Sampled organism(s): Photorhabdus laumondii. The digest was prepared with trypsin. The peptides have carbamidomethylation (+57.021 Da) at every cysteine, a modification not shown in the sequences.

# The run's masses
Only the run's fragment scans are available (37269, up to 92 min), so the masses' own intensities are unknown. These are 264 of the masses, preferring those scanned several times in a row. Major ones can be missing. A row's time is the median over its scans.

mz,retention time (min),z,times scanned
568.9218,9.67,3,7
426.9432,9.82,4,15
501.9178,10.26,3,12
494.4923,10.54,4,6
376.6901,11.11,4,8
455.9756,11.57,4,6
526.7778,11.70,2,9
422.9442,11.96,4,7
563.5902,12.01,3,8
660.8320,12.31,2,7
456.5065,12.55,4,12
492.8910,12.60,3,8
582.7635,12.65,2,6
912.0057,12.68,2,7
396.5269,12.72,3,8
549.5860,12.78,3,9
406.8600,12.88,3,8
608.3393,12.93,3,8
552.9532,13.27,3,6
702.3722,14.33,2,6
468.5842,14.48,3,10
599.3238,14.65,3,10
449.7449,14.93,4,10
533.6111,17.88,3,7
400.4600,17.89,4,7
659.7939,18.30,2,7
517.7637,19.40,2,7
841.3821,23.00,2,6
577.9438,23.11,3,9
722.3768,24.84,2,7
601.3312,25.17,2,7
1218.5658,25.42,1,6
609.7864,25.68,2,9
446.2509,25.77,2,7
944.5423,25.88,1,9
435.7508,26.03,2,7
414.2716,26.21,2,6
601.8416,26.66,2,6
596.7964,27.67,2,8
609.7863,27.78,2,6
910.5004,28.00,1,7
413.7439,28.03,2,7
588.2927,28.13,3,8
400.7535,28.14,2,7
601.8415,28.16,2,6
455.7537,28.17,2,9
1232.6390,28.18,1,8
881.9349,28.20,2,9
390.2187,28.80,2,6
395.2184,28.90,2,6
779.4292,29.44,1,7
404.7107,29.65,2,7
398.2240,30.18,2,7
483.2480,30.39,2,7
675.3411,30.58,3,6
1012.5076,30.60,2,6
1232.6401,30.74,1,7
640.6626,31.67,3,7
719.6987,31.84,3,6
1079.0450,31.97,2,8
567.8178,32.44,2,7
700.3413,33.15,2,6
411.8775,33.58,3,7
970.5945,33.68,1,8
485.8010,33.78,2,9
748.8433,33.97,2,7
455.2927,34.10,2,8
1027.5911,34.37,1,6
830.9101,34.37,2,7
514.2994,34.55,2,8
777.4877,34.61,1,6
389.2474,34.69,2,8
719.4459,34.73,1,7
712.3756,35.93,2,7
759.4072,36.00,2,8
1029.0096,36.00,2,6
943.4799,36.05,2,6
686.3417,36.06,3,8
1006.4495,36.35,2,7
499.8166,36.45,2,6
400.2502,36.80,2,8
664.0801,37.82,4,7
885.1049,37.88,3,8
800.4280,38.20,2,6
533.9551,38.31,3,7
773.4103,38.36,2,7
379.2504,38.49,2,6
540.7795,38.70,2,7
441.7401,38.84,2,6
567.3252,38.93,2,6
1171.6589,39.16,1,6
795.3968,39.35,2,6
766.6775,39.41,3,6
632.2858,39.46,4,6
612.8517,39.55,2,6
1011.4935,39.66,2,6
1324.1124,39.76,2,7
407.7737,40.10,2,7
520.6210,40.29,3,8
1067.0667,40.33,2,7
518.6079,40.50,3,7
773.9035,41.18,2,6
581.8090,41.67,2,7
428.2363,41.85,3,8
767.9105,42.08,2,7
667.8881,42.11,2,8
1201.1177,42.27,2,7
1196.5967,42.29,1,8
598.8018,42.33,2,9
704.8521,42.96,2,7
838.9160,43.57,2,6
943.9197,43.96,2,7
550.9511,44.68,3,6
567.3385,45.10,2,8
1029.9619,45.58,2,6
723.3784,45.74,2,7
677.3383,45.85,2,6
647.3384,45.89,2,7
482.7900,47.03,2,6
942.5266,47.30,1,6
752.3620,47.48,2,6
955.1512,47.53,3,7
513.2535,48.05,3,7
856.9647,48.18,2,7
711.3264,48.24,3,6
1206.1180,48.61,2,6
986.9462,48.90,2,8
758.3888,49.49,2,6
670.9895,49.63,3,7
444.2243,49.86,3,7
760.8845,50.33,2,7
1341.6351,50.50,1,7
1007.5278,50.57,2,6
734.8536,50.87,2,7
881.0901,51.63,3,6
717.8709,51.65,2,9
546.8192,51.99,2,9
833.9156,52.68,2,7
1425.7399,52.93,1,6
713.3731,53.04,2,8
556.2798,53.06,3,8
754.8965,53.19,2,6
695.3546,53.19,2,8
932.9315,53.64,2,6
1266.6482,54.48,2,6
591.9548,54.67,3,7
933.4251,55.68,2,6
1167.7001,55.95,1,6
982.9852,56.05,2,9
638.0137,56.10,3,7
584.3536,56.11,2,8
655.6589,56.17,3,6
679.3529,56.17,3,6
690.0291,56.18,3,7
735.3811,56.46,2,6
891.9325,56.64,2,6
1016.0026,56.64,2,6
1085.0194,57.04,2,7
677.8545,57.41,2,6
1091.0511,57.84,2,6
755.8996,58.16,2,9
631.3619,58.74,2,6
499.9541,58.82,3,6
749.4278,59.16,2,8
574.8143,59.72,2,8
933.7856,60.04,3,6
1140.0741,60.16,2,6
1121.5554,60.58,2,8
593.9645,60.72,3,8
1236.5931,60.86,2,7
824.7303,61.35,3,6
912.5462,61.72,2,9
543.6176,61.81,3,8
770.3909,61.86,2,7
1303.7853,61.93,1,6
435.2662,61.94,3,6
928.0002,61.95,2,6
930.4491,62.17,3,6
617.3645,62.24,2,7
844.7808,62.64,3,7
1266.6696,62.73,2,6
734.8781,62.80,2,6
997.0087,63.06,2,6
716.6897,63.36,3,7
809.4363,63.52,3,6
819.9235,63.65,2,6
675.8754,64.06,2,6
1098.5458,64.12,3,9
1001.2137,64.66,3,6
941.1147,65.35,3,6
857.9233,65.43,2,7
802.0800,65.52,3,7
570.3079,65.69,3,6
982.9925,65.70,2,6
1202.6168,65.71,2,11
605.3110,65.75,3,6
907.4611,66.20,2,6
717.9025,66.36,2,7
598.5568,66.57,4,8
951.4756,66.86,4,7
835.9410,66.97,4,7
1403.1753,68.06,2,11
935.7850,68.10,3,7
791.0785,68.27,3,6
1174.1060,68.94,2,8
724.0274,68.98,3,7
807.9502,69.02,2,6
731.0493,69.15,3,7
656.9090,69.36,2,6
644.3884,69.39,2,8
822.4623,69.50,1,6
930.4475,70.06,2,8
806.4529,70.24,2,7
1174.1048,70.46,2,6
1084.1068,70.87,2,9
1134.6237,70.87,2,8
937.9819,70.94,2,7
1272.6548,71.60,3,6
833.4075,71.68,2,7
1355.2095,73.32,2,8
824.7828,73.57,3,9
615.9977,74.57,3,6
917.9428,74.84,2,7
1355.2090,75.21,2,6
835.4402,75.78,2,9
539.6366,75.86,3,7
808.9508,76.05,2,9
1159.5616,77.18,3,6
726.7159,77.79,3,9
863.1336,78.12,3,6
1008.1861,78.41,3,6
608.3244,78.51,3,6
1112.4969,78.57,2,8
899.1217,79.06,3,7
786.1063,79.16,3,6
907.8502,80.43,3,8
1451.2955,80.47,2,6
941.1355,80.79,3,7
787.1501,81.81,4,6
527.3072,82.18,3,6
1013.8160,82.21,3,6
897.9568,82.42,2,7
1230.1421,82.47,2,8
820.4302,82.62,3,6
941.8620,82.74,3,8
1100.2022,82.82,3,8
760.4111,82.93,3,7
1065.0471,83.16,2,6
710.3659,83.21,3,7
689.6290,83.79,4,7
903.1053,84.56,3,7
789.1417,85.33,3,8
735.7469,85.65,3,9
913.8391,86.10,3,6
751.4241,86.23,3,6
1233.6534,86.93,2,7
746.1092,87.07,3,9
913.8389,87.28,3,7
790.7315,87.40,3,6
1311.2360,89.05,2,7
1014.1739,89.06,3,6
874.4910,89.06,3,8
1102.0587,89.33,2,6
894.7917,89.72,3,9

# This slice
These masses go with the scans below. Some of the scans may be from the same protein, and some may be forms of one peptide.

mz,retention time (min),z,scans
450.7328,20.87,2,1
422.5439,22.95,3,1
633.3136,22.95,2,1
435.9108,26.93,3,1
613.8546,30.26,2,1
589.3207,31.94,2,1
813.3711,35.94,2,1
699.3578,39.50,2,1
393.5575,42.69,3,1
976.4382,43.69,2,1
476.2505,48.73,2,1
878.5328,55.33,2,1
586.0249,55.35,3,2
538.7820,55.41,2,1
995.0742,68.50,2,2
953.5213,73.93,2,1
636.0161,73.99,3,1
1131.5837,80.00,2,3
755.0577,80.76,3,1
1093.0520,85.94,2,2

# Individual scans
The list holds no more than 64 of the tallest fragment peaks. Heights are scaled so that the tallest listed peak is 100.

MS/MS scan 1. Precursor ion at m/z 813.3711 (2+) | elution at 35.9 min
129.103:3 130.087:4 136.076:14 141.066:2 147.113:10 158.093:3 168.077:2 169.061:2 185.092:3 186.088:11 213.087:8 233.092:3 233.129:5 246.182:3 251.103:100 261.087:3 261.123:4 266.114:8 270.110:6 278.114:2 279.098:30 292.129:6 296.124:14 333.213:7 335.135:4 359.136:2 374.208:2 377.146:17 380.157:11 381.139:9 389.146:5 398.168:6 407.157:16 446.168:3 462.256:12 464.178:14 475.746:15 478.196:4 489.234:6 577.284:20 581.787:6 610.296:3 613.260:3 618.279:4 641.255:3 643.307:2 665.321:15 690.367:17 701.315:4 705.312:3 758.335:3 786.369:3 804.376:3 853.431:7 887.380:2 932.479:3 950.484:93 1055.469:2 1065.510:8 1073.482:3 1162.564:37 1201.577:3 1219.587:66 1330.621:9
Best hit: DYQGPDPYLDESVK
Est. probability: 0.99
Protein: Carboxy terminal-processing peptidase (GPY51_20545, A0A6L9JP89)
Peak identities: 251.10 = a2 | 950.48 = y8 | 1219.59 = y11 | 1162.56 = y10 | 279.10 = b2 | 577.28 = y5 | 690.37 = y6 | 407.16 = b3 | 665.32 = y12-H2O++ | 475.75 = y8++ | 464.18 = b4 | 136.08 = immonium Y | 462.26 = y4 | 186.09 = int(QG) | 147.11 = y1 | 1330.62 = y12-NH3 | 213.09 = int(PD) | 1065.51 = y9 | 853.43 = y7 | 333.21 = y3 | 489.23 = int(DPYL) | 292.13 = int(YQ) | 581.79 = y10++ | 270.11 = int(GPD) | 398.17 = int(QGPD) | 389.15 = b3-H2O | 233.13 = int(PY-CO) | 618.28 = int(PYLDE) | 261.12 = int(PY) | 130.09 = y1-NH3 | 701.32 = int(PDPYLD) | 129.10 = y1-H2O | 1201.58 = y11-H2O | 705.31 = int(PYLDES) | 185.09 = int(PD-CO) | 246.18 = y2 | 158.09 = int(QG-CO) | 610.30 = y11++ | 261.09 = b2-H2O | 932.48 = y8-H2O | 446.17 = b4-H2O | 374.21 = int(PYL)

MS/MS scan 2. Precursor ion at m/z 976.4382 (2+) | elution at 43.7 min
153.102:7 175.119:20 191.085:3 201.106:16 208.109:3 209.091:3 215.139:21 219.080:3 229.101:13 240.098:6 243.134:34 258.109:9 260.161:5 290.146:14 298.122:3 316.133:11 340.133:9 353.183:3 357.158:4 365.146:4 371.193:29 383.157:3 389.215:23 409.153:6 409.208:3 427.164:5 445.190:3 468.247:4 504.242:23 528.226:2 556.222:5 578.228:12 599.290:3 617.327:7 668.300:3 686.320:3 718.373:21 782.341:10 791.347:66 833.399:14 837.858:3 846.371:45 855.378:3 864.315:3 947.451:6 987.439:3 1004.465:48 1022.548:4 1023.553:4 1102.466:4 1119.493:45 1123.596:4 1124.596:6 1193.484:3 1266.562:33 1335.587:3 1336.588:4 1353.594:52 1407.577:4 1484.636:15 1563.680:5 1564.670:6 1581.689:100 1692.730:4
Best hit: LEQPMSFDGNDTIDVDR
Est. probability: 0.99
Protein: Carboxy terminal-processing peptidase (GPY51_20545, A0A6L9JP89)
Peak identities: 1581.69 = y14 | 791.35 = y14++ | 1353.59 = y12 | 1004.47 = y9 | 846.37 = y15-H2O++ | 243.13 = b2 | 1266.56 = y11 | 371.19 = b3 | 504.24 = y4 | 389.22 = y3 | 215.14 = a2 | 718.37 = y6 | 175.12 = y1 | 201.11 = int(PM-CO) | 1484.64 = y13 | 290.15 = y2 | 229.10 = int(PM) | 578.23 = int(PMSFD) | 316.13 = int(PMS) | 782.34 = y14-H2O++ | 258.11 = int(EQ) | 617.33 = y5 | 240.10 = int(EQ-H2O) | 947.45 = y8 | 1564.67 = y14-NH3 | 1563.68 = b14 | 1692.73 = y15-NH3 | 357.16 = int(QPM) | 468.25 = b4 | 191.09 = int(MS-CO) | 599.29 = b5 | 855.38 = y15++ | 686.32 = b6 | 353.18 = b3-H2O | 298.12 = int(PMS-H2O) | 445.19 = int(DTID) | 219.08 = int(MS)

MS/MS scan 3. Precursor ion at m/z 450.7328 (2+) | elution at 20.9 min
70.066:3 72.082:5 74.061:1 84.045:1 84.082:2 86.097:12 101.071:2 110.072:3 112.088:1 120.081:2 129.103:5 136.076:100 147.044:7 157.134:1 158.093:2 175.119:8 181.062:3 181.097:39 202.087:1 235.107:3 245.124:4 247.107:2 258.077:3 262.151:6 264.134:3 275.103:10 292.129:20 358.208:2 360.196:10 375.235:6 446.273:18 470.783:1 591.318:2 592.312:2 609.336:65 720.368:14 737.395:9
Best hit: YQYALSR
Est. probability: 0.99
Protein: Carboxy terminal-processing peptidase (GPY51_20545, A0A6L9JP89)
Peak identities: 136.08 = immonium Y | 609.34 = y5 | 292.13 = b2 | 446.27 = y4 | 720.37 = y6-NH3 | 86.10 = immonium L/I | 275.10 = b2-NH3 | 360.20 = y6-H2O++ | 737.40 = y6 | 175.12 = y1 | 375.24 = y3 | 262.15 = y2 | 245.12 = y2-NH3 | 235.11 = int(YA) | 264.13 = a2 | 592.31 = y5-NH3 | 358.21 = y3-NH3 | 158.09 = y1-NH3 | 101.07 = immonium Q | 112.09 = immonium R-NH3 | 84.05 = immonium Q-NH3

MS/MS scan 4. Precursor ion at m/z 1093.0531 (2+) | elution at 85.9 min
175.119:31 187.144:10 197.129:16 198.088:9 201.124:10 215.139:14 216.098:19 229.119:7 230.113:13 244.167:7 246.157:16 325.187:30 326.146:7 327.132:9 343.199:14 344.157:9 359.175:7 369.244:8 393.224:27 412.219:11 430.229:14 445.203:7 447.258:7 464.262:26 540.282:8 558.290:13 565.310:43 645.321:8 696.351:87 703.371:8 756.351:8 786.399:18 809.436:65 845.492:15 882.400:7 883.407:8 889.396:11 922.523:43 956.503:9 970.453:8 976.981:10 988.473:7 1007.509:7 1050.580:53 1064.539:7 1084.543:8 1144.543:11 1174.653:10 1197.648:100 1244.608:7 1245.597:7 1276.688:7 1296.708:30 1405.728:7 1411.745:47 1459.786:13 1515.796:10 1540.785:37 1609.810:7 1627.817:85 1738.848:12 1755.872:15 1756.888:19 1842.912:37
Best hit: LTQSQSEDVFQLIMTAFAR
Est. probability: 0.99
Protein: Carboxy terminal-processing peptidase (GPY51_20545, A0A6L9JP89)
Peak identities: 1197.65 = y10 | 696.35 = y6 | 1627.82 = y14 | 809.44 = y7 | 1050.58 = y9 | 1411.75 = y12 | 922.52 = y8 | 565.31 = y5 | 1540.79 = y13 | 1842.91 = y16 | 175.12 = y1 | 325.19 = b3-H2O | 1296.71 = y11 | 393.22 = y3 | 464.26 = y4 | 216.10 = int(QS) | 1756.89 = y15 iso1 | 197.13 = b2-H2O | 246.16 = y2 | 1755.87 = y15 | 215.14 = b2 | 430.23 = b4 | 343.20 = b3 | 558.29 = b5 | 230.11 = int(TQ) | 1738.85 = y15-NH3 | 412.22 = b4-H2O | 889.40 = b8 | 976.98 = y17-H2O++ | 187.14 = a2 | 198.09 = int(QS-H2O) | 344.16 = int(QSQ) | 540.28 = b5-H2O | 645.32 = b6 | 756.35 = b7-H2O | 1084.54 = prec-NH3++ | 970.45 = b9-H2O | 326.15 = int(QSQ-H2O) | 1609.81 = y14-H2O | 445.20 = int(TQSQ)

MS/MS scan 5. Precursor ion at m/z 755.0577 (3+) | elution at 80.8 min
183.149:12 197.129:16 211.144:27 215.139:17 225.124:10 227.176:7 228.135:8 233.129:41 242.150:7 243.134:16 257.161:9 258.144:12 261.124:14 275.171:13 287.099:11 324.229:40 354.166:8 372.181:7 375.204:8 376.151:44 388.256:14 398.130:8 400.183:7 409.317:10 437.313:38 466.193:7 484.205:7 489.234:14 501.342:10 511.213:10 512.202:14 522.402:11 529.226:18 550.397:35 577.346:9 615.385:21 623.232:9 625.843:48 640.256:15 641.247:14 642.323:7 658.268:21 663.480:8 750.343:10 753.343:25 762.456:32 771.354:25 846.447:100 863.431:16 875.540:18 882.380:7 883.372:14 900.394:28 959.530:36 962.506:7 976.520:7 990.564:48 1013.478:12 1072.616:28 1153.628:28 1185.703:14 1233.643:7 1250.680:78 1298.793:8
Best hit: ELEN[Deamidated]GNLEIPYDLFNLLQK
Est. probability: 0.90
Runners-up: ELENGN[Deamidated]LEIPYDLFNLLQK [0.10]
Protein: Carboxy terminal-processing peptidase (GPY51_20545, A0A6L9JP89)
Peak identities for the leading candidate: 1250.68 = y10 | 990.56 = y8 | 625.84 = y10++ | 376.15 = int(PYD) | 233.13 = int(PY-CO) | 762.46 = y6 | 1153.63 = y9 | 900.39 = b8 | 211.14 = int(IP) | 771.35 = b7 | 753.34 = b7-H2O | 658.27 = b6 | 615.39 = y5 | 875.54 = y7 | 215.14 = a2 | 243.13 = b2 | 640.26 = b6-H2O | 883.37 = b8-NH3 | 388.26 = y3 | 261.12 = int(PY) | 641.25 = b6-NH3 | 489.23 = int(IPYD) | 275.17 = y2 | 183.15 = int(IP-CO) | 1013.48 = b9 | 258.14 = y2-NH3 | 287.10 = int(N[Deamidated]GN) | 225.12 = b2-H2O | 750.34 = int(PYDLFN) | 501.34 = y4 | 257.16 = y2-H2O | 228.14 = int(NL) | 375.20 = int(LFN) | 354.17 = b3-H2O | 372.18 = b3 | 242.15 = int(LQ) | 400.18 = int(N[Deamidated]GNL) | 882.38 = b8-H2O | 1233.64 = y10-NH3 | 227.18 = int(LL)

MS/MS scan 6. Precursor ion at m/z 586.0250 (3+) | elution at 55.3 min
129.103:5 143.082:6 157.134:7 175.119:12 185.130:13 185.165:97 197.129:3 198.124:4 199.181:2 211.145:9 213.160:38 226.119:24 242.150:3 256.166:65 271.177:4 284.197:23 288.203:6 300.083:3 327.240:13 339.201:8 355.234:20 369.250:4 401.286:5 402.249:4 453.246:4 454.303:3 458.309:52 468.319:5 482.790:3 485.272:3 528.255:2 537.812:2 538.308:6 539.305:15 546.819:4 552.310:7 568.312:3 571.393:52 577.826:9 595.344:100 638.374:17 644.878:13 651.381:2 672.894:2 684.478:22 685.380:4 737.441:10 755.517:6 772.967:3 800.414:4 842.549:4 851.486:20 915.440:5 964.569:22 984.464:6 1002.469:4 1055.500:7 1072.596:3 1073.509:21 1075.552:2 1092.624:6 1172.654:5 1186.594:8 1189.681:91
Best hit: VIAALVPQLNVVHNIR
Est. probability: 0.99
Protein: Carboxy terminal-processing peptidase (GPY51_20545, A0A6L9JP89)
Peak identities: 595.34 = y10++ | 185.17 = a2 | 1189.68 = y10 | 256.17 = int(IAA) | 213.16 = b2 | 226.12 = int(PQ) | 284.20 = b3 | 964.57 = y8 | 851.49 = y7 | 355.23 = b4 | 638.37 = y5 | 539.31 = y4 | 644.88 = y11++ | 185.13 = int(IA) | 327.24 = a4 | 175.12 = y1 | 737.44 = y6 | 339.20 = int(PQL) | 157.13 = int(IA-CO) | 552.31 = int(PQLNV) | 143.08 = int(AA) | 1092.62 = y9 | 288.20 = y2 | 538.31 = y9-NH3++ | 1172.65 = y10-NH3 | 468.32 = b5 | 198.12 = int(PQ-CO) | 402.25 = y3 | 453.25 = int(PQLN) | 546.82 = y9++ | 369.25 = int(IAAL) | 271.18 = y2-NH3 | 482.79 = y8++ | 242.15 = int(QL) | 197.13 = int(VP) | 651.38 = int(PQLNVV)
Probable second peptide in the scan: KNELTVDDSAIIGIIR (3+), giving 401.29 = y3 | 458.31 = y4 | 485.27 = b4 | 571.39 = y5 | 684.48 = y6 | 685.38 = b6 | 755.52 = y7 | 800.41 = b7 | 842.55 = y8 | 915.44 = b8 | 1002.47 = b9 | 1072.60 = y10 | 1073.51 = b10 | 1186.59 = b11

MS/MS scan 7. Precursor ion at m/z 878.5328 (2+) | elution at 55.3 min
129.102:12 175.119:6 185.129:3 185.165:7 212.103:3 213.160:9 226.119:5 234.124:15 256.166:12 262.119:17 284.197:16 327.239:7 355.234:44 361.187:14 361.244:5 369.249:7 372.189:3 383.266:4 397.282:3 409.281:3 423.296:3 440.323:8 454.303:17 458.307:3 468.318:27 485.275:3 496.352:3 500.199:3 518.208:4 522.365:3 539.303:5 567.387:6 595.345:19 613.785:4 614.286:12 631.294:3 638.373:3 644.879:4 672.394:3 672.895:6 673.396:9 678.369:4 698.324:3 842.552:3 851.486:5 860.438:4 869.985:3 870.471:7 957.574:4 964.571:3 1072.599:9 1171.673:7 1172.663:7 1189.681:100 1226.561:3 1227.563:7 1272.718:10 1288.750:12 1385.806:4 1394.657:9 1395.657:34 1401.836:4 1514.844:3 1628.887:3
The same neutral mass as scan 6, in a different charge state and at about the same time. Recurring here: scan 6's y1, y4, y5, y7, y8, y10, y10++ and y11++.
Best hit: VIAALVPQLNVVHNIR
Est. probability: 0.99
Protein: Carboxy terminal-processing peptidase (GPY51_20545, A0A6L9JP89)
Peak identities: 1189.68 = y10 | 355.23 = b4 | 468.32 = b5 | 595.35 = y10++ | 284.20 = b3 | 256.17 = int(IAA) | 1288.75 = y11 | 213.16 = b2 | 440.32 = a5 | 369.25 = int(IAAL) | 185.17 = a2 | 327.24 = a4 | 1172.66 = y10-NH3 | 567.39 = b6 | 175.12 = y1 | 226.12 = int(PQ) | 851.49 = y7 | 539.30 = y4 | 1401.84 = y12 | 644.88 = y11++ | 638.37 = y5 | 964.57 = y8 | 185.13 = int(IA)
Probable second peptide in the scan: KNELTVDDSAIIGIIR (2+), giving 372.19 = b3 | 458.31 = y4 | 485.28 = b4 | 842.55 = y8 | 957.57 = y9 | 1072.60 = y10 | 1171.67 = y11 | 1272.72 = y12 | 1385.81 = y13 | 1514.84 = y14 | 1628.89 = y15

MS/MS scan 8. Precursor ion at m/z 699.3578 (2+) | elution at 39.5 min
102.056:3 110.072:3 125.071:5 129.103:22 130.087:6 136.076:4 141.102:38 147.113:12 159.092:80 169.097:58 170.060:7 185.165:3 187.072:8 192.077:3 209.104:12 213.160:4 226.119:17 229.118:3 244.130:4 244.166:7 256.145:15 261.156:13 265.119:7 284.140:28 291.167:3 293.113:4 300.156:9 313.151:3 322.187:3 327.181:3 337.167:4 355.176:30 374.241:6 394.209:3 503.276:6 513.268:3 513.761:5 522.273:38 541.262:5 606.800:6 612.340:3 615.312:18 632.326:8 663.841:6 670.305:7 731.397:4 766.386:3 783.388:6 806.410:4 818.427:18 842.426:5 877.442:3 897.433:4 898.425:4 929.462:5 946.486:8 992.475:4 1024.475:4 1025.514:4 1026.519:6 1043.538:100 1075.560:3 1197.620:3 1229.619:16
Best hit: APWPQSVEELNK
Est. probability: 0.99
Protein: Carboxy terminal-processing peptidase (GPY51_20545, A0A6L9JP89)
Peak identities: 1043.54 = y9 | 159.09 = immonium W | 169.10 = b2 | 141.10 = a2 | 522.27 = y9++ | 355.18 = b3 | 284.14 = int(PW) | 129.10 = y1-H2O | 615.31 = y10++ | 818.43 = y7 | 226.12 = int(PQ) | 1229.62 = y10 | 256.15 = int(PW-CO) | 261.16 = y2 | 147.11 = y1 | 632.33 = y5 | 946.49 = y8 | 670.31 = int(PQSVEE) | 1026.52 = y9-NH3 | 663.84 = y11++ | 606.80 = y10-NH3++ | 130.09 = y1-NH3 | 374.24 = y3 | 541.26 = int(PQSVE) | 929.46 = y8-NH3 | 513.76 = y9-NH3++ | 731.40 = y6 | 1024.48 = b9 | 244.13 = y2-NH3 | 337.17 = b3-H2O | 766.39 = b7 | 229.12 = int(VE) | 313.15 = int(PQS) | 102.06 = immonium E | 327.18 = a3 | 513.27 = y9-H2O++

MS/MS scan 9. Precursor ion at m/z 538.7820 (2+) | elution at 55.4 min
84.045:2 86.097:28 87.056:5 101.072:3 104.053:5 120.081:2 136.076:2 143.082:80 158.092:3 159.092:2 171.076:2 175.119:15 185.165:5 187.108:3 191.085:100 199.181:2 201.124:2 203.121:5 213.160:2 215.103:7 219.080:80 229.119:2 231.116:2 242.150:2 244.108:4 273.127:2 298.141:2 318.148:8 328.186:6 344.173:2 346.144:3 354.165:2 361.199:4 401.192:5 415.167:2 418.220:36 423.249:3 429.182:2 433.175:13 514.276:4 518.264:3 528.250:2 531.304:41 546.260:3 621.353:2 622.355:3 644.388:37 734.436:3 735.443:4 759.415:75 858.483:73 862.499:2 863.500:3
Best hit: SMVDIIGWR
Est. probability: 0.99
Protein: Carboxy terminal-processing peptidase (GPY51_20545, A0A6L9JP89)
Peak identities: 191.09 = a2 | 219.08 = b2 | 759.42 = y6 | 858.48 = y7 | 531.30 = y4 | 644.39 = y5 | 418.22 = y3 | 86.10 = immonium L/I | 175.12 = y1 | 433.18 = b4 | 318.15 = b3 | 215.10 = int(VD) | 328.19 = int(VDI) | 203.12 = int(MV-CO) | 401.19 = y3-NH3 | 104.05 = immonium M | 361.20 = y2 | 244.11 = int(GW) | 514.28 = y4-NH3 | 187.11 = int(VD-CO) | 518.26 = a5 | 546.26 = b5 | 346.14 = int(MVD) | 158.09 = y1-NH3 | 159.09 = immonium W | 201.12 = int(DI-CO) | 344.17 = y2-NH3 | 415.17 = b4-H2O | 528.25 = b5-H2O | 231.12 = int(MV) | 229.12 = int(DI)

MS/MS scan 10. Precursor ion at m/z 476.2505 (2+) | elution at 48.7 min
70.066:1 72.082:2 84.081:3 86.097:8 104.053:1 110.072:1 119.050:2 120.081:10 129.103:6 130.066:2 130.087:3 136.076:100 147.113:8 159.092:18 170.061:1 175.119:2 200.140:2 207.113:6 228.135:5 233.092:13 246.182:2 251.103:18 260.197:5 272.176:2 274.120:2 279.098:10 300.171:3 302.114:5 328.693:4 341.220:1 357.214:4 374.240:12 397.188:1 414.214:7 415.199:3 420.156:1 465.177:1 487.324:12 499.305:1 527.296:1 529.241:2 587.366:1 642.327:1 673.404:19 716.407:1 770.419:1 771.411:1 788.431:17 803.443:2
Best hit: YDWLNLK
Est. probability: 0.99
Protein: Carboxy terminal-processing peptidase (GPY51_20545, A0A6L9JP89)
Peak identities: 136.08 = immonium Y | 673.40 = y5 | 159.09 = immonium W | 251.10 = a2 | 788.43 = y6 | 374.24 = y3 | 487.32 = y4 | 279.10 = b2 | 86.10 = immonium L/I | 147.11 = y1 | 414.21 = int(WLN) | 129.10 = y1-H2O | 302.11 = int(DW) | 260.20 = y2 | 228.14 = int(LN) | 357.21 = y3-NH3 | 328.69 = y5-NH3++ | 130.09 = y1-NH3 | 84.08 = immonium K-NH3 | 300.17 = int(WL) | 415.20 = int(DWL) | 529.24 = int(DWLN) | 200.14 = int(LN-CO) | 272.18 = int(WL-CO) | 274.12 = int(DW-CO) | 527.30 = int(WLNL) | 770.42 = y6-H2O | 341.22 = int(LNL) | 771.41 = y6-NH3 | 465.18 = b3

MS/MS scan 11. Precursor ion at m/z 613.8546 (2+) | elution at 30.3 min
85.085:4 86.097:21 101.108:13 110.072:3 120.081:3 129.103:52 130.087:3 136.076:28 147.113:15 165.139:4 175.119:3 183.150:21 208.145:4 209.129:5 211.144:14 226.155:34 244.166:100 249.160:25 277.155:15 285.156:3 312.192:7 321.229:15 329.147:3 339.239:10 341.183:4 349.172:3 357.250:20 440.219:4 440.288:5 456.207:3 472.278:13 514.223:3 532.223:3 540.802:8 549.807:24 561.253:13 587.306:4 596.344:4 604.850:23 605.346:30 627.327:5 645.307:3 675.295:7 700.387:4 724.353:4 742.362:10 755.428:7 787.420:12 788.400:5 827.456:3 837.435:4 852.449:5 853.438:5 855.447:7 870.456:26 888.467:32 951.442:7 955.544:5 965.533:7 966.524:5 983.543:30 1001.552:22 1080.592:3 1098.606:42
Best hit: KPLTSLDDLPK
Est. probability: 0.99
Protein: Carboxy terminal-processing peptidase (GPY51_20545, A0A6L9JP89)
Peak identities: 244.17 = y2 | 129.10 = y1-H2O | 1098.61 = y10 | 226.16 = b2 | 888.47 = y8 | 605.35 = prec-NH3++ | 983.54 = b9 | 870.46 = b8 | 549.81 = y10++ | 604.85 = prec-H2O++ | 1001.55 = y9 | 86.10 = immonium L/I | 183.15 = int(PL-CO) | 357.25 = y3 | 321.23 = b3-H2O | 147.11 = y1 | 211.14 = int(PL) | 472.28 = y4 | 101.11 = a1 | 787.42 = y7 | 339.24 = b3 | 540.80 = b10++ | 312.19 = b6-NH3++ | 755.43 = b7 | 965.53 = b9-H2O | 209.13 = b2-NH3 | 440.29 = b4 | 955.54 = a9 | 853.44 = b8-NH3 | 966.52 = b9-NH3 | 852.45 = b8-H2O | 627.33 = int(PLTSLD) | 208.15 = b2-H2O | 587.31 = y5 | 700.39 = y6 | 130.09 = y1-NH3 | 1080.59 = b10

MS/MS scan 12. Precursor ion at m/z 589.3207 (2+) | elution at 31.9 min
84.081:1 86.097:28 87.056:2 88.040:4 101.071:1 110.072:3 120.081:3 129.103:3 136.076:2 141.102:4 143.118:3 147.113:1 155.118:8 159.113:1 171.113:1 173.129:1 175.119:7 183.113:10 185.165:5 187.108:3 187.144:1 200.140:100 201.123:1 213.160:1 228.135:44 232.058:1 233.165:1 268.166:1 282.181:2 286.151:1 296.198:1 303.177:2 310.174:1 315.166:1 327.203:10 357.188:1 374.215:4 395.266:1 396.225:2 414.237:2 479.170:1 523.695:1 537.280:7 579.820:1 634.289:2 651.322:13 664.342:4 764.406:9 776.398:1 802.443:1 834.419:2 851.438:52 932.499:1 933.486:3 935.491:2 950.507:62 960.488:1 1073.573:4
Best hit: NIVSLNYAQR
Est. probability: 0.99
Protein: Carboxy terminal-processing peptidase (GPY51_20545, A0A6L9JP89)
Peak identities: 200.14 = a2 | 950.51 = y8 | 851.44 = y7 | 228.14 = b2 | 86.10 = immonium L/I | 651.32 = y5 | 327.20 = b3 | 183.11 = int(SL-H2O) | 764.41 = y6 | 175.12 = y1 | 537.28 = y4 | 185.17 = int(IV-CO) | 374.22 = y3 | 187.11 = int(VS) | 933.49 = y8-NH3 | 396.23 = b4-H2O | 834.42 = y7-NH3 | 87.06 = a1 | 303.18 = y2 | 136.08 = immonium Y | 634.29 = y5-NH3 | 414.24 = b4 | 213.16 = int(IV) | 932.50 = y8-H2O | 310.17 = b3-NH3 | 101.07 = immonium Q | 315.17 = int(SLN) | 286.15 = y2-NH3 | 201.12 = int(SL) | 357.19 = y3-NH3 | 159.11 = int(VS-CO) | 173.13 = int(SL-CO)

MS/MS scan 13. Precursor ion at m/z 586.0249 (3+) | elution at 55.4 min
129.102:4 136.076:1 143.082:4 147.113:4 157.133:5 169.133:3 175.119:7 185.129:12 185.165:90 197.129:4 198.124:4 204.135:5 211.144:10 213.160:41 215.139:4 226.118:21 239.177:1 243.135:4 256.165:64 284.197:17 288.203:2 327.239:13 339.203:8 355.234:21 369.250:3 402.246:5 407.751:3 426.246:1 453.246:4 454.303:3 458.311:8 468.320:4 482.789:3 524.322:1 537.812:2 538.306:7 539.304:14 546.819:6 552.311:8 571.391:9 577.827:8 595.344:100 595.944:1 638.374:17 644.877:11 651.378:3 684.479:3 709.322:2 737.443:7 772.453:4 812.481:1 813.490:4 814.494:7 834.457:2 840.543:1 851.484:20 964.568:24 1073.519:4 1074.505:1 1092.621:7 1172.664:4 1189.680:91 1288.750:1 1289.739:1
The same precursor as scan 6 and at about the same time. Recurring here: scan 6's y7, y8, y8++, y9, y9++, y10, y10++ and y11++.
Best hit: VIAALVPQLNVVHNIR
Est. probability: 0.99
Protein: Carboxy terminal-processing peptidase (GPY51_20545, A0A6L9JP89)
Peak identities: 595.34 = y10++ | 1189.68 = y10 | 185.17 = a2 | 256.17 = int(IAA) | 213.16 = b2 | 964.57 = y8 | 226.12 = int(PQ) | 355.23 = b4 | 851.48 = y7 | 284.20 = b3 | 638.37 = y5 | 539.30 = y4 | 327.24 = a4 | 185.13 = int(IA) | 644.88 = y11++ | 552.31 = int(PQLNV) | 339.20 = int(PQL) | 737.44 = y6 | 1092.62 = y9 | 175.12 = y1 | 538.31 = y9-NH3++ | 546.82 = y9++ | 157.13 = int(IA-CO) | 402.25 = y3 | 143.08 = int(AA) | 1172.66 = y10-NH3 | 197.13 = int(VP) | 468.32 = b5 | 198.12 = int(PQ-CO) | 772.45 = y14++ | 453.25 = int(PQLN) | 369.25 = int(IAAL) | 651.38 = int(PQLNVV) | 482.79 = y8++ | 169.13 = int(VP-CO) | 834.46 = y7-NH3 | 288.20 = y2 | 1289.74 = y11 iso1 | 1288.75 = y11 | 426.25 = y7++
Probable second peptide in the scan: KNELTVDDSAIIGIIR (3+), giving 458.31 = y4 | 571.39 = y5 | 684.48 = y6 | 1073.52 = b10

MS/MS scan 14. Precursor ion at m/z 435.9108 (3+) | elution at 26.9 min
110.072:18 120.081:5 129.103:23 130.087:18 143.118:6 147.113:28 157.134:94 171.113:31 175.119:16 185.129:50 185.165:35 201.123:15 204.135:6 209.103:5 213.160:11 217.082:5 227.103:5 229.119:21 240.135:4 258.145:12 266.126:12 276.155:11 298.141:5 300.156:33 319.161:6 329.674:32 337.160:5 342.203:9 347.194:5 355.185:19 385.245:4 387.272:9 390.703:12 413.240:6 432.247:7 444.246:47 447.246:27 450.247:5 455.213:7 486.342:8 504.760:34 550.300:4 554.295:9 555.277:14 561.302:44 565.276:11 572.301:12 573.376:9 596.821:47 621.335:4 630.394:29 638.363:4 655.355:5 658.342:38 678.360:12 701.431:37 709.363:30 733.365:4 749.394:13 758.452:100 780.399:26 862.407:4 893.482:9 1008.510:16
Best hit: IALDLAHQPAEK
Est. probability: 0.99
Protein: Carboxy terminal-processing peptidase (GPY51_20545, A0A6L9JP89)
Peak identities: 157.13 = a2 | 185.13 = b2 | 444.25 = y4 | 596.82 = y11++ | 561.30 = y10++ | 504.76 = y9++ | 300.16 = int(ALD) | 709.36 = y6 | 147.11 = y1 | 447.25 = y8++ | 780.40 = y7 | 129.10 = y1-H2O | 229.12 = int(LD) | 355.19 = y6++ | 130.09 = y1-NH3 | 110.07 = immonium H | 1008.51 = y9 | 201.12 = int(LD-CO) | 555.28 = y5-NH3 | 258.15 = y2-H2O | 572.30 = y5 | 266.13 = int(HQ) | 390.70 = y7++ | 276.16 = y2 | 893.48 = y8 | 342.20 = int(LDL) | 554.30 = y5-H2O | 413.24 = b4 | 298.14 = int(PAE) | 337.16 = int(AHQ) | 209.10 = int(AH) | 347.19 = y3 | 450.25 = int(LAHQ) | 385.25 = a4
Probable second peptide in the scan: IGAGSVVLR (2+), giving 171.11 = b2 | 175.12 = y1 | 387.27 = y3 | 486.34 = y4 | 573.38 = y5 | 630.39 = y6 | 701.43 = y7 | 758.45 = y8

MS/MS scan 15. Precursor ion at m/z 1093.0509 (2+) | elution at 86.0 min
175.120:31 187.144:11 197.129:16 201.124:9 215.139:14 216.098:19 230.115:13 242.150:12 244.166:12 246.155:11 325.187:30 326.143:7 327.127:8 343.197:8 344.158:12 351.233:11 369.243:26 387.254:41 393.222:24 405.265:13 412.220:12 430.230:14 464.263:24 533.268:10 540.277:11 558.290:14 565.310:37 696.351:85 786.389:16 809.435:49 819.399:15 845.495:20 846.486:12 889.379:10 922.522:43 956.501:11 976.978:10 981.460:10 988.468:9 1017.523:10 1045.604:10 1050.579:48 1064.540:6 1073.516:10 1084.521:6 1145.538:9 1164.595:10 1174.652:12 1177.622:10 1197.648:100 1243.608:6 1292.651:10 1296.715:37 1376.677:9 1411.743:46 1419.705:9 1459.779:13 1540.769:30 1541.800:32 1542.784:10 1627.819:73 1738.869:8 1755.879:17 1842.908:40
Same precursor as scan 4 and at about the same time. Recurring here: that scan's y8, y9, y10, y11, y12, y14, y15 and y16.
Best hit: LTQSQSEDVFQLIMTAFAR
Est. probability: 0.99
Protein: Carboxy terminal-processing peptidase (GPY51_20545, A0A6L9JP89)
Peak identities: 1197.65 = y10 | 696.35 = y6 | 1627.82 = y14 | 809.44 = y7 | 1050.58 = y9 | 1411.74 = y12 | 922.52 = y8 | 1842.91 = y16 | 565.31 = y5 | 1296.72 = y11 | 175.12 = y1 | 325.19 = b3-H2O | 464.26 = y4 | 393.22 = y3 | 216.10 = int(QS) | 1755.88 = y15 | 197.13 = b2-H2O | 215.14 = b2 | 558.29 = b5 | 430.23 = b4 | 230.12 = int(TQ) | 412.22 = b4-H2O | 242.15 = int(QL) | 344.16 = int(QSQ) | 246.16 = y2 | 540.28 = b5-H2O | 187.14 = a2 | 976.98 = y17-H2O++ | 1376.68 = b12 | 988.47 = b9 | 343.20 = b3 | 326.14 = int(QSQ-H2O)

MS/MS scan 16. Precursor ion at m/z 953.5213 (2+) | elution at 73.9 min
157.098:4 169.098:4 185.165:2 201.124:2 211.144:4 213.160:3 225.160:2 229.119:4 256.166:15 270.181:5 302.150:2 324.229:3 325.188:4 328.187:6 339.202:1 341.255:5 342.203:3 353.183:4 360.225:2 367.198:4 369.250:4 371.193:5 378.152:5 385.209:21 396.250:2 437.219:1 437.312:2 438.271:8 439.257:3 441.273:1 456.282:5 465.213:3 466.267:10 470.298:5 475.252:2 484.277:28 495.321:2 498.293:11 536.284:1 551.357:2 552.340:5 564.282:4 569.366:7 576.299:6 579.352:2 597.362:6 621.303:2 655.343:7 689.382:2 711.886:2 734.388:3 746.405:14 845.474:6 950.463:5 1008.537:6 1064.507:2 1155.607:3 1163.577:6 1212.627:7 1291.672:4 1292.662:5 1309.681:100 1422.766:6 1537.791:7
Best hit: VGVLDIPGFYVGLTDNVK
Est. probability: 0.99
Protein: Carboxy terminal-processing peptidase (GPY51_20545, A0A6L9JP89)
Peak identities: 1309.68 = y12 | 484.28 = b5 | 385.21 = int(GVLD) | 256.17 = b3 | 746.41 = y7 | 466.27 = b5-H2O | 1537.79 = y14 | 1212.63 = y11 | 655.34 = y12++ | 569.37 = a6 | 1008.54 = y9 | 576.30 = y5 | 328.19 = int(VLD) | 845.47 = y8 | 597.36 = b6 | 1422.77 = y13 | 456.28 = a5 | 1292.66 = y12-NH3 | 341.26 = a4 | 270.18 = int(GVL) | 369.25 = b4 | 157.10 = b2 | 211.14 = int(IP) | 564.28 = int(PGFYV) | 1291.67 = y12-H2O | 229.12 = int(LD) | 213.16 = int(VL) | 439.26 = int(LDIP) | 465.21 = int(PGFY) | 342.20 = int(LDI) | 1155.61 = y10 | 689.38 = y6 | 185.17 = int(VL-CO) | 360.23 = y3 | 475.25 = y4 | 302.15 = int(PGF) | 579.35 = b6-H2O | 621.30 = int(PGFYVG) | 711.89 = y13++ | 201.12 = int(LD-CO) | 441.27 = int(VLDI)

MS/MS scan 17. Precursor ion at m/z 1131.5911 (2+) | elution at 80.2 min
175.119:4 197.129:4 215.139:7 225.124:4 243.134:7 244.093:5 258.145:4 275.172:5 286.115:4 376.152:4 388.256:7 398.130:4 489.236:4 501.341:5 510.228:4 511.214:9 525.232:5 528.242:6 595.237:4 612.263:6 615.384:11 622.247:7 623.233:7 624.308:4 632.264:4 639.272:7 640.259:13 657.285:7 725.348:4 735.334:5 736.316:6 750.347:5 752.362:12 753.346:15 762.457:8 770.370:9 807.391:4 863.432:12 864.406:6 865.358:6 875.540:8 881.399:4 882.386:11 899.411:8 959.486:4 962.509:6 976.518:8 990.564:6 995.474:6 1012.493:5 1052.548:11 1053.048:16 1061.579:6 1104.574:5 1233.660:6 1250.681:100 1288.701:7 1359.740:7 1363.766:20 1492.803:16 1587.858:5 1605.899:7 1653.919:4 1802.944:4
Against scan 5, this peptide measures about 0.98 Da lighter. Recurring here: that scan's y2, y3, y4, y5, y6, y7, y8 and y10. Shifted by that mass: scan 5's b6 to 657.29, b7 to 770.37, b8 to 899.41, b9 to 1012.49.
Best hit: ELENGNLEIPYDLFNLLQK
Est. probability: 0.99
Protein: Carboxy terminal-processing peptidase (GPY51_20545, A0A6L9JP89)
Peak identities: 1250.68 = y10 | 1363.77 = y11 | 1492.80 = y12 | 753.35 = b7-NH3 | 640.26 = b6-NH3 | 752.36 = b7-H2O | 882.39 = b8-NH3 | 615.38 = y5 | 770.37 = b7 | 875.54 = y7 | 899.41 = b8 | 762.46 = y6 | 243.13 = b2 | 215.14 = a2 | 1605.90 = y13 | 388.26 = y3 | 657.29 = b6 | 639.27 = b6-H2O | 990.56 = y8 | 1233.66 = y10-NH3 | 995.47 = b9-NH3 | 750.35 = int(PYDLFN) | 501.34 = y4 | 525.23 = b5-H2O | 275.17 = y2 | 1012.49 = b9 | 244.09 = int(EN) | 489.24 = int(IPYD) | 258.15 = y2-NH3 | 225.12 = b2-H2O | 881.40 = b8-H2O | 376.15 = int(PYD) | 286.12 = int(NGN)
Probable second peptide in the scan: GTPGFSGADLANLVNEAALFAAR (2+), giving 175.12 = y1 | 962.51 = y9 | 1061.58 = y10 | 1288.70 = y12 | 1359.74 = y13 | 1587.86 = y15 | 1802.94 = y18

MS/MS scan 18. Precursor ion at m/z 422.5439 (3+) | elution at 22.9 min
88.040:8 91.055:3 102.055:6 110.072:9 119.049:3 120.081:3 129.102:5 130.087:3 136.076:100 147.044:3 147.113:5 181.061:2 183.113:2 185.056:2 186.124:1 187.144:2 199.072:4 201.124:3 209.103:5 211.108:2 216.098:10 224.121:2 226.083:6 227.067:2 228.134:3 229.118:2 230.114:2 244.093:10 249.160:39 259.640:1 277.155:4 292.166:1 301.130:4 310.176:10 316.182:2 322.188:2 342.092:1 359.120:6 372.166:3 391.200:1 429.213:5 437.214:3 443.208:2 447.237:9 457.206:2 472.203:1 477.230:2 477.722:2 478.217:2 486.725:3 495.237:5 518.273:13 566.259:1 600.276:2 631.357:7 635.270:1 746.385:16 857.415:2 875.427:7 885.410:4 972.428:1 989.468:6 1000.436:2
Best hit: YINEDIAHYK
Est. probability: 0.99
Protein: Carboxy terminal-processing peptidase (GPY51_20545, A0A6L9JP89)
Peak identities: 136.08 = immonium Y | 249.16 = a2 | 746.39 = y6 | 518.27 = y4 | 216.10 = int(NE-CO) | 244.09 = int(NE) | 310.18 = y2 | 110.07 = immonium H | 447.24 = y3 | 88.04 = immonium D | 631.36 = y5 | 875.43 = y7 | 989.47 = y8 | 359.12 = int(NED) | 102.06 = immonium E | 226.08 = int(NE-H2O) | 429.21 = y7-H2O++ | 147.11 = y1 | 209.10 = int(AH) | 495.24 = y8++ | 129.10 = y1-H2O | 277.16 = b2 | 301.13 = int(HY) | 201.12 = int(DI-CO) | 228.13 = int(IN) | 437.21 = int(DIAH) | 486.73 = y8-NH3++ | 130.09 = y1-NH3 | 372.17 = int(AHY) | 857.42 = y7-H2O | 322.19 = int(IAH) | 224.12 = y3++ | 229.12 = int(DI) | 316.18 = y5++ | 391.20 = b3 | 635.27 = b5 | 472.20 = int(INED) | 292.17 = y2-H2O | 259.64 = y4++

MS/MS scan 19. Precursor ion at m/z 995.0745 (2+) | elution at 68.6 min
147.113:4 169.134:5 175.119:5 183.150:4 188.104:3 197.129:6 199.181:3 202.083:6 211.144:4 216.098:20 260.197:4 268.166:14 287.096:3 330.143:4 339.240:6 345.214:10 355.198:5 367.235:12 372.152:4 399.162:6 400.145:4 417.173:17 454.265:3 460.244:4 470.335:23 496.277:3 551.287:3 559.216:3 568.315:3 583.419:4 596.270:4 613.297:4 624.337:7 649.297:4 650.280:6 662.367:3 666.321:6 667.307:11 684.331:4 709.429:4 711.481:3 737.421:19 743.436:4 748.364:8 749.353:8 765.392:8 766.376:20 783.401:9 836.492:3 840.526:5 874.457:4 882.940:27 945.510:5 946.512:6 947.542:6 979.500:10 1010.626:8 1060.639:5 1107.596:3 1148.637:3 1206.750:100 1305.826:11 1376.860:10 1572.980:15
Best hit: NTNSPVAVPVGIEQLPILK
Est. probability: 0.99
Protein: Carboxy terminal-processing peptidase (GPY51_20545, A0A6L9JP89)
Peak identities: 1206.75 = y11 | 470.34 = y4 | 216.10 = b2 | 766.38 = b8-NH3 | 417.17 = b4 | 1572.98 = y15 | 268.17 = int(PVA) | 367.24 = int(PVAV) | 667.31 = b7-NH3 | 1305.83 = y12 | 1376.86 = y13 | 783.40 = b8 | 1010.63 = y9 | 765.39 = b8-H2O | 624.34 = int(PVGIEQ) | 399.16 = b4-H2O | 202.08 = int(NS) | 666.32 = b7-H2O | 197.13 = int(PV) | 169.13 = int(PV-CO) | 355.20 = int(SPVA) | 840.53 = y7 | 613.30 = b6 | 684.33 = b7 | 583.42 = y5 | 596.27 = b6-NH3 | 400.15 = b4-NH3 | 330.14 = b3 | 260.20 = y2 | 183.15 = int(LP-CO) | 147.11 = y1 | 211.14 = int(LP) | 496.28 = int(PVGIE) | 711.48 = y6 | 188.10 = a2

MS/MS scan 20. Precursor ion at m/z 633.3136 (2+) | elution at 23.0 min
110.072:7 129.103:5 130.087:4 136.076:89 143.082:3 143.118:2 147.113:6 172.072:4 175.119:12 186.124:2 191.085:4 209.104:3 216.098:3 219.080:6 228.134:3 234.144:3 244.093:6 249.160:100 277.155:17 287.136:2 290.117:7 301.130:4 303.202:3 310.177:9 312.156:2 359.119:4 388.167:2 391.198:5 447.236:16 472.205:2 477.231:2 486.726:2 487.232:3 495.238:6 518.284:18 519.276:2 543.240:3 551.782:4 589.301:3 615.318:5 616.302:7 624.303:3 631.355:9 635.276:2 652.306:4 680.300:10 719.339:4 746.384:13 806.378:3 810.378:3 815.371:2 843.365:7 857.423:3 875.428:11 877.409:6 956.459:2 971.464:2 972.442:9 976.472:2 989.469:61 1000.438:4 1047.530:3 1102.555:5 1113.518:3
Same neutral mass as scan 18, in a different charge state and at about the same time. Recurring here: scan 18's y1, y2, y3, y5, y6, y7, y8 and y8++.
Best hit: YINEDIAHYK
Est. probability: 0.99
Protein: Carboxy terminal-processing peptidase (GPY51_20545, A0A6L9JP89)
Peak identities: 249.16 = a2 | 136.08 = immonium Y | 989.47 = y8 | 277.16 = b2 | 447.24 = y3 | 746.38 = y6 | 875.43 = y7 | 631.36 = y5 | 310.18 = y2 | 972.44 = y8-NH3 | 110.07 = immonium H | 147.11 = y1 | 495.24 = y8++ | 244.09 = int(NE) | 129.10 = y1-H2O | 1102.56 = y9 | 391.20 = b3 | 359.12 = int(NED) | 301.13 = int(HY) | 130.09 = y1-NH3 | 551.78 = y9++ | 216.10 = int(NE-CO) | 624.30 = prec-H2O++ | 228.13 = int(IN) | 209.10 = int(AH) | 857.42 = y7-H2O | 472.21 = int(INED) | 971.46 = y8-H2O | 486.73 = y8-NH3++

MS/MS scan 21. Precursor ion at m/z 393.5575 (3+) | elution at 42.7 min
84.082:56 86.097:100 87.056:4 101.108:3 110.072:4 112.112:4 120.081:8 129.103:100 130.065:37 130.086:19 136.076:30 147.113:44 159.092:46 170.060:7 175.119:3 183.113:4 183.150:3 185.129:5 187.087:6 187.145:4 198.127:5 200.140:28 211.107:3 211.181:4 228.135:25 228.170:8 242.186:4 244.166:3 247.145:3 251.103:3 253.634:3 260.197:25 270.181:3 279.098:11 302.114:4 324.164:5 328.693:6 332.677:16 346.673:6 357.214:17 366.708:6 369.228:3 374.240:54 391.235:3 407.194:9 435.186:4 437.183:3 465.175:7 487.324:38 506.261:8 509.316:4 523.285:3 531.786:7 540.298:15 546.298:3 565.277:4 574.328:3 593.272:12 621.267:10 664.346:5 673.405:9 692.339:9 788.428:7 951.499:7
Relative to scan 10, this peptide measures about 227.16 Da heavier. The peaks in common include scan 10's y1, y2, y3, y4, y5 and y6. Shifted by that mass: that scan's b2 to 506.26 (b4 here), b3 to 692.34 (b5 here).
Best hit: VKYDWLNLK
Est. probability: 0.99
Protein: Carboxy terminal-processing peptidase (GPY51_20545, A0A6L9JP89)
Peak identities: 129.10 = y1-H2O | 86.10 = immonium L/I | 84.08 = immonium K-NH3 | 374.24 = y3 | 159.09 = immonium W | 147.11 = y1 | 487.32 = y4 | 136.08 = immonium Y | 200.14 = int(LN-CO) | 260.20 = y2 | 228.14 = int(LN) | 130.09 = y1-NH3 | 357.21 = y3-NH3 | 540.30 = y8++ | 593.27 = int(KYDW) | 279.10 = int(YD) | 407.19 = int(KYD) | 673.41 = y5 | 692.34 = b5 | 228.17 = b2 | 506.26 = b4 | 951.50 = y7 | 788.43 = y6 | 531.79 = y8-NH3++ | 465.18 = int(YDW) | 346.67 = b5++ | 328.69 = y5-NH3++ | 664.35 = a5 | 242.19 = y2-H2O | 87.06 = immonium N | 302.11 = int(DW) | 251.10 = int(YD-CO) | 101.11 = immonium K | 244.17 = y4++ | 253.63 = b4++ | 391.24 = b3

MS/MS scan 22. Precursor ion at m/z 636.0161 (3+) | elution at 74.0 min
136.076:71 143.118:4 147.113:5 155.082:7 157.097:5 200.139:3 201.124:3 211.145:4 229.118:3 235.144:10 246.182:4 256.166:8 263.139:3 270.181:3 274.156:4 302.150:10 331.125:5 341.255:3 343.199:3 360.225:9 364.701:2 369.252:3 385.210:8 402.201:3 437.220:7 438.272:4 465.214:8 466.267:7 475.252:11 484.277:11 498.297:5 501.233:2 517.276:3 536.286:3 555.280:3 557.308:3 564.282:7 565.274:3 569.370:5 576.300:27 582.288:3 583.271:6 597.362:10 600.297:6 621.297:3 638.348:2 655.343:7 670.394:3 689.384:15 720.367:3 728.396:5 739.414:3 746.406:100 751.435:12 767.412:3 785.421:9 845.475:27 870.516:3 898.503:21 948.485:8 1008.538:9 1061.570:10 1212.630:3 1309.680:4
Same neutral mass as scan 16, in a different charge state and at about the same time. Recurring here: scan 16's y5, y6, y7, y8, y9, y11, y12 and y12++.
Best hit: VGVLDIPGFYVGLTDNVK
Est. probability: 0.99
Protein: Carboxy terminal-processing peptidase (GPY51_20545, A0A6L9JP89)
Peak identities: 746.41 = y7 | 136.08 = immonium Y | 576.30 = y5 | 845.48 = y8 | 898.50 = b9 | 689.38 = y6 | 751.44 = b8 | 484.28 = b5 | 475.25 = y4 | 1061.57 = b10 | 597.36 = b6 | 302.15 = int(PGF) | 235.14 = int(YV-CO) | 360.23 = y3 | 1008.54 = y9 | 465.21 = int(PGFY) | 256.17 = b3 | 385.21 = int(GVLD) | 564.28 = int(PGFYV) | 155.08 = int(PG) | 655.34 = y12++ | 466.27 = b5-H2O | 728.40 = y7-H2O | 157.10 = b2 | 147.11 = y1 | 331.13 = int(TDN) | 569.37 = a6 | 1309.68 = y12 | 246.18 = y2 | 211.15 = int(IP) | 870.52 = a9 | 621.30 = int(PGFYVG) | 263.14 = int(YV) | 229.12 = int(LD) | 201.12 = int(LD-CO) | 1212.63 = y11 | 270.18 = int(GVL) | 369.25 = b4 | 341.26 = a4 | 343.20 = y3-NH3 | 364.70 = y7-H2O++

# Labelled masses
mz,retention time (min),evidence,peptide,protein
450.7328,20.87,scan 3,YQYALSR,Carboxy terminal-processing peptidase (A0A6L9JP89)
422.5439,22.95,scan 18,YINEDIAHYK,Carboxy terminal-processing peptidase (A0A6L9JP89)
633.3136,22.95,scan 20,YINEDIAHYK,Carboxy terminal-processing peptidase (A0A6L9JP89)
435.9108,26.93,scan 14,IALDLAHQPAEK,Carboxy terminal-processing peptidase (A0A6L9JP89)
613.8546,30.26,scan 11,KPLTSLDDLPK,Carboxy terminal-processing peptidase (A0A6L9JP89)
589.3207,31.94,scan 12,NIVSLNYAQR,Carboxy terminal-processing peptidase (A0A6L9JP89)
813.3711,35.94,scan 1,DYQGPDPYLDESVK,Carboxy terminal-processing peptidase (A0A6L9JP89)
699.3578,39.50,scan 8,APWPQSVEELNK,Carboxy terminal-processing peptidase (A0A6L9JP89)
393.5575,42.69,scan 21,VKYDWLNLK,Carboxy terminal-processing peptidase (A0A6L9JP89)
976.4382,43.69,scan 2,LEQPMSFDGNDTIDVDR,Carboxy terminal-processing peptidase (A0A6L9JP89)
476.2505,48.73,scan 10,YDWLNLK,Carboxy terminal-processing peptidase (A0A6L9JP89)
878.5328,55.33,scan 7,VIAALVPQLNVVHNIR,Carboxy terminal-processing peptidase (A0A6L9JP89)
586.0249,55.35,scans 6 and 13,VIAALVPQLNVVHNIR,Carboxy terminal-processing peptidase (A0A6L9JP89)
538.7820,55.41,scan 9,SMVDIIGWR,Carboxy terminal-processing peptidase (A0A6L9JP89)
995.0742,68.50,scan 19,NTNSPVAVPVGIEQLPILK,Carboxy terminal-processing peptidase (A0A6L9JP89)
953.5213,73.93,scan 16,VGVLDIPGFYVGLTDNVK,Carboxy terminal-processing peptidase (A0A6L9JP89)
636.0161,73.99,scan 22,VGVLDIPGFYVGLTDNVK,Carboxy terminal-processing peptidase (A0A6L9JP89)
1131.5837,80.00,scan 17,ELENGNLEIPYDLFNLLQK,Carboxy terminal-processing peptidase (A0A6L9JP89)
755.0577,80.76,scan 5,ELEN[Deamidated]GNLEIPYDLFNLLQK (site uncertain),Carboxy terminal-processing peptidase (A0A6L9JP89)
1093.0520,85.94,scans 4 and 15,LTQSQSEDVFQLIMTAFAR,Carboxy terminal-processing peptidase (A0A6L9JP89)

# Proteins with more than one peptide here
- Scans 1, 2, 3, 4, 5, 6, 7, 8, 9, 10, 11, 12, 13, 14, 15, 16, 17, 18, 19, 20, 21 and 22: 16 peptides of Carboxy terminal-processing peptidase (GPY51_20545, A0A6L9JP89). These scans cover residues 22-40, 107-125, 131-154, 157-168, 174-182, 206-224, 295-303, 361-378, 567-582, 591-600, 607-616 and 641-677 of its 683 residues.